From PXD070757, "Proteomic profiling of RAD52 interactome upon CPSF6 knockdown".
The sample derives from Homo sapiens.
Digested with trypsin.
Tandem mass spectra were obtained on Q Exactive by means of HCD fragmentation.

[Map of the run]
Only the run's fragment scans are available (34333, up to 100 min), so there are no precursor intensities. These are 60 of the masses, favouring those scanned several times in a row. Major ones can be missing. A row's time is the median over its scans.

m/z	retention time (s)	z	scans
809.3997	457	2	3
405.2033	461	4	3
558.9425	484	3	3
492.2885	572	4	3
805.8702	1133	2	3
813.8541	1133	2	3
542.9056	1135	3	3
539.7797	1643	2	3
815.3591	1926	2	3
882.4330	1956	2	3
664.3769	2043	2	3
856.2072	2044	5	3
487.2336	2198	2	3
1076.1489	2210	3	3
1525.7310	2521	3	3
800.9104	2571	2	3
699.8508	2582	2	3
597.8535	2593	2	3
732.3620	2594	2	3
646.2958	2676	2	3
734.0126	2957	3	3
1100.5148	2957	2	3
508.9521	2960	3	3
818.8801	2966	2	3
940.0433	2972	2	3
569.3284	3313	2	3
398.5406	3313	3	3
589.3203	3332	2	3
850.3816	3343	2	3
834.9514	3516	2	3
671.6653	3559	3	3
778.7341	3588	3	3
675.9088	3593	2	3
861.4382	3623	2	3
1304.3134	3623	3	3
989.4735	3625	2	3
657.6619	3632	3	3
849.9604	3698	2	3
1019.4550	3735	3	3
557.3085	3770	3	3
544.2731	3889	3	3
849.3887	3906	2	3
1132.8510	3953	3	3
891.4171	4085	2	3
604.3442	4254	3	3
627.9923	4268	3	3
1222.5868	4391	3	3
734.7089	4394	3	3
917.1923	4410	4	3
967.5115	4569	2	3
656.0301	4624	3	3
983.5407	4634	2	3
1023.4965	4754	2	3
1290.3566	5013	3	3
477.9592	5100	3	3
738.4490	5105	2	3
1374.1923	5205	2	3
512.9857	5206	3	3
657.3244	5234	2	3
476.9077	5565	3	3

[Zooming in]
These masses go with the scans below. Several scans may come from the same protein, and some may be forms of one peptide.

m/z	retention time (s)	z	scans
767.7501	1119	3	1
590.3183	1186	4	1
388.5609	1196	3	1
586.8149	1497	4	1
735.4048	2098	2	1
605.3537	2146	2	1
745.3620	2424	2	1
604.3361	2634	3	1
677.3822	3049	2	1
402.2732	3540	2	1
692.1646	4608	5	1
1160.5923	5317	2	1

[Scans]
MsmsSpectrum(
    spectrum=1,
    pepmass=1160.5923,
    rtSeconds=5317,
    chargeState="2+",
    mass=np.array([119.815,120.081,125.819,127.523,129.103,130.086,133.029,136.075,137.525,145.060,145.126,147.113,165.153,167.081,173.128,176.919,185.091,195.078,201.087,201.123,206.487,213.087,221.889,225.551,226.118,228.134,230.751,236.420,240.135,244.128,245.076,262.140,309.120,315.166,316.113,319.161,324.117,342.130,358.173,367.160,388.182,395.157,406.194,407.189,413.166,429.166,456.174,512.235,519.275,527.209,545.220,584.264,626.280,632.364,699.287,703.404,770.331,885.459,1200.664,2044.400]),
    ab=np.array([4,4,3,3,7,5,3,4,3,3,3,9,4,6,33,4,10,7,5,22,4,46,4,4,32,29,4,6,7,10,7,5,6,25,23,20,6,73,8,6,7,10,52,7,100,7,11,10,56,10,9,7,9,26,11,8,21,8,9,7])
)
Annotated peaks: no assignments
Possible sequences: none found

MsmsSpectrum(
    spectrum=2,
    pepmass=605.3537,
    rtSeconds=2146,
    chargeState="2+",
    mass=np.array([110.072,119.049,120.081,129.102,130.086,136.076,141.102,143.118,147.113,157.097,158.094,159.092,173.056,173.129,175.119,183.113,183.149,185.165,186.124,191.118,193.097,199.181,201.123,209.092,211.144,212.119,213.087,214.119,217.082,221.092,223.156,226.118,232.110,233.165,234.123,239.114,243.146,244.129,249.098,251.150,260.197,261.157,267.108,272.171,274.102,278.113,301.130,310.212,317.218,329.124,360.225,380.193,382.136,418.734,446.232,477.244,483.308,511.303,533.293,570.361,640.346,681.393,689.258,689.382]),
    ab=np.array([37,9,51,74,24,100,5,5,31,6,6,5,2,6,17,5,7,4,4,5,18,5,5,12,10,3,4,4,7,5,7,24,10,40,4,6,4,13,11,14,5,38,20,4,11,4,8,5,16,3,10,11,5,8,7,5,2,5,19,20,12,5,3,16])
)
Annotated peaks:
y1 +K: 147.113
y3 +VN: 360.225
y5 +PI: 570.361
y7^2 +HE: 418.734
b2 +FL: 261.157
b4 +LH: 511.303
b5 +E: 640.346
y1-H2O: 129.102
y1-NH3: 130.086
y2-NH3: 244.129
y6-H2O: 681.393
b2-H2O: 243.146
a2: 233.165
a4: 483.308
int PIV: 310.212
int LHE: 380.193
int LHEP: 477.244
imm H: 110.072
imm F: 120.081
Possible sequences:
1) FLLHEPIVNK: near certain, 99%

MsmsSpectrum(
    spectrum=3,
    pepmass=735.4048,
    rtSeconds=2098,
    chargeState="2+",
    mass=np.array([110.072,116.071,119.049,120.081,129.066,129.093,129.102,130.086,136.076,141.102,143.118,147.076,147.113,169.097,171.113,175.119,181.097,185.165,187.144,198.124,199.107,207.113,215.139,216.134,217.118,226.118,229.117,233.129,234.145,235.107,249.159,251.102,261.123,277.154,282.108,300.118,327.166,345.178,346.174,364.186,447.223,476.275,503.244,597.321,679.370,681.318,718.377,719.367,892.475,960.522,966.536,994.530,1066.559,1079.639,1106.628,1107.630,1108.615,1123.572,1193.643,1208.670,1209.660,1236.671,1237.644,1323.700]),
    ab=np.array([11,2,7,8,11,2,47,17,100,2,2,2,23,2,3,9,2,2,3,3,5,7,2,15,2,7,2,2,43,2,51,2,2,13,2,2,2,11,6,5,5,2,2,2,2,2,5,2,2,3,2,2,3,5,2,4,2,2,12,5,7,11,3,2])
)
Annotated peaks:
y1 +K: 147.113
y2 +S: 234.145
y4 +LE: 476.275
y7 +RPY: 892.475
y9 +TI: 1106.628
y10 +S: 1193.643
y10^2: 597.321
b2 +LY: 277.154
b3 +S: 364.186
b8: 994.530
b9 +L: 1107.630
b10 +E: 1236.671
b11 +S: 1323.700
y1-H2O: 129.102
y1-NH3: 130.086
y2-H2O: 216.134
y2-NH3: 217.118
y3-H2O: 345.178
y6-H2O: 718.377
y6-NH3: 719.367
b3-H2O: 346.174
b4-H2O: 447.223
a2: 249.159
a8: 966.536
a10: 1208.670
int TI-CO: 187.144
int TI: 215.139
int PY-CO: 233.129
int YS: 251.102
int PY: 261.123
imm Y: 136.076
Possible sequences:
1) LYSTIRPYLESK: near certain, 99%

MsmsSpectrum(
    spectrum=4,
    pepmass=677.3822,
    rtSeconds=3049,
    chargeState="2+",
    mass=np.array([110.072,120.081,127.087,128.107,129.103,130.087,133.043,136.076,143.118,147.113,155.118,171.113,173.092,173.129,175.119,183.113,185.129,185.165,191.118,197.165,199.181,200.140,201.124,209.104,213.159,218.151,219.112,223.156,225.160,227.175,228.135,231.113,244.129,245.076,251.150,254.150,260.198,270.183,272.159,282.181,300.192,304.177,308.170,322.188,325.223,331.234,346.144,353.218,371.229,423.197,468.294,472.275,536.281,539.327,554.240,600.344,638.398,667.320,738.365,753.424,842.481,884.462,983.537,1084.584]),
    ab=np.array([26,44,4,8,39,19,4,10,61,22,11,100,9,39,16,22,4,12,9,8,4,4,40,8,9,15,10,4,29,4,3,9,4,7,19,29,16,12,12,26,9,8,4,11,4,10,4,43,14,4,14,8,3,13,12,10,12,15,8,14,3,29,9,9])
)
Annotated peaks:
y1 +K: 147.113
y2 +A: 218.151
y3 +L: 331.234
y4 +H: 468.294
y5 +A: 539.327
y6 +V: 638.398
y7 +D: 753.424
y8 +M: 884.462
y9 +V: 983.537
y10 +T: 1084.584
b2 +VA: 171.113
b3 +V: 270.183
b4 +T: 371.229
y1-H2O: 129.103
y1-NH3: 130.087
y2-H2O: 200.140
y2-NH3: 201.124
b4-H2O: 353.218
a2: 143.118
int LA: 185.129
int AH: 209.104
int HL-CO: 223.156
int HL: 251.150
int AVT-H2O: 254.150
int AVT: 272.159
int VTV-H2O: 282.181
int VTV: 300.192
int VAH: 308.170
int AHL: 322.188
int VMD: 346.144
int DVAH: 423.197
imm H: 110.072
Possible sequences:
1) VAVTVMDVAHLAK: near certain, 99%

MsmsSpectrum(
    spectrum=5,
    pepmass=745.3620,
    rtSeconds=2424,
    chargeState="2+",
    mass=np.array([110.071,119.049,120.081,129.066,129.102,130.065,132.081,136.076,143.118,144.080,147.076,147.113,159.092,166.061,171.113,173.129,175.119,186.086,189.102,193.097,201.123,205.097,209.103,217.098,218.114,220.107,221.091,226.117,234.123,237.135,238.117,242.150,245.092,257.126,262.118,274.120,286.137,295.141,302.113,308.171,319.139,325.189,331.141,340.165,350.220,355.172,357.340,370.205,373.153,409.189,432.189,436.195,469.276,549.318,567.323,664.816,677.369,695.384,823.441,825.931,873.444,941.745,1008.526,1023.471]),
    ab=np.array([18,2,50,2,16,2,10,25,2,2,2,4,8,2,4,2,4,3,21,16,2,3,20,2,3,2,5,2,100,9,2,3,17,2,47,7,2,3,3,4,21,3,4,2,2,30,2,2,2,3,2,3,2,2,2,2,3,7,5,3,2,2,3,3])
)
Annotated peaks: no assignments
Possible sequences: unassigned

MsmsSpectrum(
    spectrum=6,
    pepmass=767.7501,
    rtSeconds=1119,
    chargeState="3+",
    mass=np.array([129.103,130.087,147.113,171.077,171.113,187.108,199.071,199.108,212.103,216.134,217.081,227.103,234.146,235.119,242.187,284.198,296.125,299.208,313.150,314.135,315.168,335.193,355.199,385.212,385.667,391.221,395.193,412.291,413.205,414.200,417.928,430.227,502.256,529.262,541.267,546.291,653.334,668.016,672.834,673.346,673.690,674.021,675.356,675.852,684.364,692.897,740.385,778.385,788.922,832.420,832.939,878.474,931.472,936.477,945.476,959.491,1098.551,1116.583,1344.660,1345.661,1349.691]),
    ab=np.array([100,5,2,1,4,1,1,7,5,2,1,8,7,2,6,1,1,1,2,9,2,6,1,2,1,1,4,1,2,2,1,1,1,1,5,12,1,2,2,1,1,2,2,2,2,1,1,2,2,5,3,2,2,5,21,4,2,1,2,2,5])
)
Annotated peaks:
y1 +K: 147.113
y2 +S: 234.146
y3 +T: 335.193
y5 +PN: 546.291
y9: 959.491
y12 +PHR: 1349.691
y12^2: 675.356
y14^2 +VQ: 788.922
y15^2 +S: 832.420
y17^2 +PE: 945.476
b2 +LG: 171.113
b3 +I: 284.198
b4 +K: 412.291
b16^2: 878.474
y1-H2O: 129.103
y1-NH3: 130.087
y2-H2O: 216.134
y5-NH3: 529.262
y10-NH3: 1098.551
y17-H2O^2: 936.477
int PES-H2O: 296.125
int GIK: 299.208
int TNP: 313.150
int PES: 314.135
int SVQ: 315.168
int KPE: 355.199
int PHR: 391.221
int PESV: 413.205
int PTTN: 414.200
int PESVQ: 541.267
y12^2 isotope: 675.852
Possible sequences:
1) LGIKPESVQPHRPTTNPNTSK: near certain, 99%

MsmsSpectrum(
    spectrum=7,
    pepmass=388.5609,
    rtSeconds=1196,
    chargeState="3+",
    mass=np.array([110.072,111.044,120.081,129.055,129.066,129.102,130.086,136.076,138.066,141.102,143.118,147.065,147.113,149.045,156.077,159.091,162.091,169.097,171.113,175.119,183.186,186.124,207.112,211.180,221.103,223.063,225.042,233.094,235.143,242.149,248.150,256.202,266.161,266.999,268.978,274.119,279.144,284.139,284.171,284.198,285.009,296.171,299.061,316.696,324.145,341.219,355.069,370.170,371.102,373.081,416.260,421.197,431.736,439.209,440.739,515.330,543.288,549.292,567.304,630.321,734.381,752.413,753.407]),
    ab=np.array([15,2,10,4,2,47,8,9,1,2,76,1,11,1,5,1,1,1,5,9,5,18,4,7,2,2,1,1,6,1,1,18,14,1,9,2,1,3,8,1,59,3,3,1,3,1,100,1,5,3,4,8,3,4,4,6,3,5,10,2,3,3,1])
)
Annotated peaks:
y1 +K: 147.113
y2 +H: 284.171
y4 +PW: 567.304
y6 +GK: 752.413
y8^2 +GA: 440.739
b1 +[Carbamidomethyl]-I: 171.113
b2 +I: 284.198
b3 +G: 341.219
y1-H2O: 129.102
y1-NH3: 130.086
y2-H2O: 266.161
y4-H2O: 549.292
a1: 143.118
a2: 256.202
int IGA: 242.149
int PWH: 421.197
imm H: 110.072
imm W: 159.091
Possible sequences:
1) [Carbamidomethyl]-IIGAGKPWHK: likely, 75%

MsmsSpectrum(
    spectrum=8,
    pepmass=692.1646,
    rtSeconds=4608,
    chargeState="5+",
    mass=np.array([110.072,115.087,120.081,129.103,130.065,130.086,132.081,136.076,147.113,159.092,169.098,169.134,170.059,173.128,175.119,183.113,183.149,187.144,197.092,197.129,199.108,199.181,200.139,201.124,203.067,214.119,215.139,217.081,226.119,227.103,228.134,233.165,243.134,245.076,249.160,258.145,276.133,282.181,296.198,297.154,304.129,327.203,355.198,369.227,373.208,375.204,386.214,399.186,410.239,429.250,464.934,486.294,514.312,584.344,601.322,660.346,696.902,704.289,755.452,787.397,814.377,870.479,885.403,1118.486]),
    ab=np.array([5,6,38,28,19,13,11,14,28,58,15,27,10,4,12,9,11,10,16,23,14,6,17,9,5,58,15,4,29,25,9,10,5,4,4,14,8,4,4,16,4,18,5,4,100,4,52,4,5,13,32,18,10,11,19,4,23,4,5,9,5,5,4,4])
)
Annotated peaks: no assignments
Possible sequences: no confident match

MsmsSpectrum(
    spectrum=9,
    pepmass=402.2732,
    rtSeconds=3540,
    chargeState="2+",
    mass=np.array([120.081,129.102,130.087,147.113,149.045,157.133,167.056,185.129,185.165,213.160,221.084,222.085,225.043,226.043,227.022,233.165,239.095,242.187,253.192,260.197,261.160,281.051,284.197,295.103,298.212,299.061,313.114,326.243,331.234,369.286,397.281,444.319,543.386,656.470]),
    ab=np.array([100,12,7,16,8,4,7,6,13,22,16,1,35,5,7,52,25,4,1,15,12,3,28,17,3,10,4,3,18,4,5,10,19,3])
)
Annotated peaks:
y1 +K: 147.113
y2 +L: 260.197
y3 +A: 331.234
y4 +I: 444.319
y5 +V: 543.386
y6 +L: 656.470
b2 +FL: 261.160
y1-H2O: 129.102
y1-NH3: 130.087
y2-H2O: 242.187
a2: 233.165
int IA-CO: 157.133
int IA: 185.129
int LV-CO: 185.165
int LV: 213.160
int VIA: 284.197
int IAL: 298.212
int LVI: 326.243
int LVIA: 397.281
imm F: 120.081
Possible sequences:
1) FLVIALK: near certain, 99%

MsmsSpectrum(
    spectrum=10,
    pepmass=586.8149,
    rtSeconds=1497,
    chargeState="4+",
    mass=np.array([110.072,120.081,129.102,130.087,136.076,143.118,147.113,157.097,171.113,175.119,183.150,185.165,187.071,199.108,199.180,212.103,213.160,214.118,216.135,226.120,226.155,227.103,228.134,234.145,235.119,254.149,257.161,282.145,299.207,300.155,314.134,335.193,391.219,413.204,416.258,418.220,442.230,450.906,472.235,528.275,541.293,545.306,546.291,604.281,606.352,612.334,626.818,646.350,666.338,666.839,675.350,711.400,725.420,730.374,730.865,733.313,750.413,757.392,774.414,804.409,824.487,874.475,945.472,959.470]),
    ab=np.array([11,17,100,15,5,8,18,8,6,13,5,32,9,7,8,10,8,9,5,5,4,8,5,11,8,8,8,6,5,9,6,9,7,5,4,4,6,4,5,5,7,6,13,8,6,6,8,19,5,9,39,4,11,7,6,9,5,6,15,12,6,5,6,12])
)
Relative to scan 6, this peptide measures about 43.00 Da heavier. The peaks in common include that scan's y1, y2, y3, y5, y9, y12^2 and y17^2. Moved by the same mass: scan 6's b2 to 214.118.
Annotated peaks:
y1 +K: 147.113
y2 +S: 234.145
y3 +T: 335.193
y5 +PN: 546.291
y9: 959.470
y11^2 +HR: 626.818
y11^3: 418.220
y12^2 +P: 675.350
y17^2: 945.472
b1 +[Carbamyl]-L: 157.097
b2 +G: 214.118
y1-NH3: 130.087
y2-H2O: 216.135
y5-H2O: 528.275
y12-H2O^2: 666.338
y12-NH3^2: 666.839
y13-H2O^2: 730.374
y13-NH3^2: 730.865
b7-H2O: 750.413
a1: 129.102
a3: 299.207
int GI-CO: 143.118
int GI: 171.113
int PT: 199.108
int NP: 212.103
int QP: 226.120
int KP: 226.155
int PE: 227.103
int VQ: 228.134
int PH: 235.119
int PTT-H2O: 282.145
int PTT: 300.155
int PES: 314.134
int PHR: 391.219
int PESV: 413.204
int KPES: 442.230
imm H: 110.072
Possible sequences:
1) [Carbamyl]-LGIKPESVQPHRPTTNPNTSK: likely, 80%

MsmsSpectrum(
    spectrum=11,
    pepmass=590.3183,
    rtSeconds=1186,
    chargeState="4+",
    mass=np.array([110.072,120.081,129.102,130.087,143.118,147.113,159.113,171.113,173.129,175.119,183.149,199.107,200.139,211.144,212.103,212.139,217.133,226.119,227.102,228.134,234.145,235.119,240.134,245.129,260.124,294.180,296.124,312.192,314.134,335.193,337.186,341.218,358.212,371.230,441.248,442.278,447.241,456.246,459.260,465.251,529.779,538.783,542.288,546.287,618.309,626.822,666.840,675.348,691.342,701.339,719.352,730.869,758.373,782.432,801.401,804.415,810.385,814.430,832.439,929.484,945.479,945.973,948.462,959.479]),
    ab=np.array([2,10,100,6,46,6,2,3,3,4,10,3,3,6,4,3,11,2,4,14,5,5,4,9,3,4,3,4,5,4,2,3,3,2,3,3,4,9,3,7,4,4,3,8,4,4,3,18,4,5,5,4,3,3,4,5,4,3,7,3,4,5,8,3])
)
Relative to scan 6, the neutral mass is about 57.02 Da heavier. The peaks in common include that scan's y1, y2, y3, y5, y9, y12^2, y15^2 and y17^2. Shifted by that mass: scan 6's b2 to 228.134, b3 to 341.218.
Annotated peaks:
y1 +K: 147.113
y2 +S: 234.145
y3 +T: 335.193
y5 +PN: 546.287
y9: 959.479
y11^2 +HR: 626.822
y12^2 +P: 675.348
y15^2 +SVQ: 832.439
y17^2 +PE: 945.479
b1 +[Carbamidomethyl]-L: 171.113
b2 +G: 228.134
b3 +I: 341.218
b7: 782.432
y1-H2O: 129.102
y1-NH3: 130.087
y11-NH3^2: 618.309
y12-NH3^2: 666.840
y13-NH3^2: 730.869
a1: 143.118
a2: 200.139
int PES-H2O: 296.124
int PES: 314.134
imm H: 110.072
y17^2 isotope: 945.973
Possible sequences:
1) [Carbamidomethyl]-LGIKPESVQPHRPTTNPNTSK: very likely, 85%

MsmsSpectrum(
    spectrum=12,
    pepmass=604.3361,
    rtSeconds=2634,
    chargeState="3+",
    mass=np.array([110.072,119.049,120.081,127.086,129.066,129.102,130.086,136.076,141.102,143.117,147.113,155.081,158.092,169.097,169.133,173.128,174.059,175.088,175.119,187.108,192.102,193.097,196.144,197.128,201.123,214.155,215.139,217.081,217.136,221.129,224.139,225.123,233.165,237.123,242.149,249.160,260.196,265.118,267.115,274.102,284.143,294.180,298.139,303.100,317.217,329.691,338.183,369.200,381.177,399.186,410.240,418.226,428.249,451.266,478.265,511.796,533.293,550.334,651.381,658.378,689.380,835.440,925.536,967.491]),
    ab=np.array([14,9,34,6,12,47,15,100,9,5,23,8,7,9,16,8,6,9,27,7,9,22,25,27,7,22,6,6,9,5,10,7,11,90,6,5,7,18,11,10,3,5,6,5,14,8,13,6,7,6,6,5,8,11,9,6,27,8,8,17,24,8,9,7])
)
Annotated peaks:
y1 +K: 147.113
y2 +I: 260.196
y6: 658.378
y6^2: 329.691
y9 +PGL: 925.536
y10^2 +P: 511.796
b2 +TY: 265.118
y1-H2O: 129.102
y1-NH3: 130.086
y13-NH3^2: 651.381
a2: 237.123
int PAE: 298.139
int PAET: 399.186
int LDKA: 428.249
imm Y: 136.076
Possible sequences:
1) TYLDKAPPPGLPAETIK: very likely, 90%

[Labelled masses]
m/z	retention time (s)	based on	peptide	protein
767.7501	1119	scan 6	LGIKPESVQPHRPTTNPNTSK	CSRP2
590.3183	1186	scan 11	[Carbamidomethyl]-LGIKPESVQPHRPTTNPNTSK	CSRP2
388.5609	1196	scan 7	[Carbamidomethyl]-IIGAGKPWHK (uncertain)	CSRP2, if the peptide is right
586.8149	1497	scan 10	[Carbamyl]-LGIKPESVQPHRPTTNPNTSK (uncertain)	CSRP2, if the peptide is right
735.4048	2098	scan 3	LYSTIRPYLESK	RRP12
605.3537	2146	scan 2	FLLHEPIVNK	PES1
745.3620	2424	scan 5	no label	-
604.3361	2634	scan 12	TYLDKAPPPGLPAETIK	CDK4
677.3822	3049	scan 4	VAVTVMDVAHLAK	RRP12
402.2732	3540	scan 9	FLVIALK	MAP4K4 (or a close relative)
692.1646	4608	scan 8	no label	-
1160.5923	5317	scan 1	no label	-

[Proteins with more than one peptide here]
- Scans 3 and 4: 2 peptides of RRP12-like protein (RRP12, Q5JTH9). These scans cover residues 772-783 and 968-980 of its 1297 residues.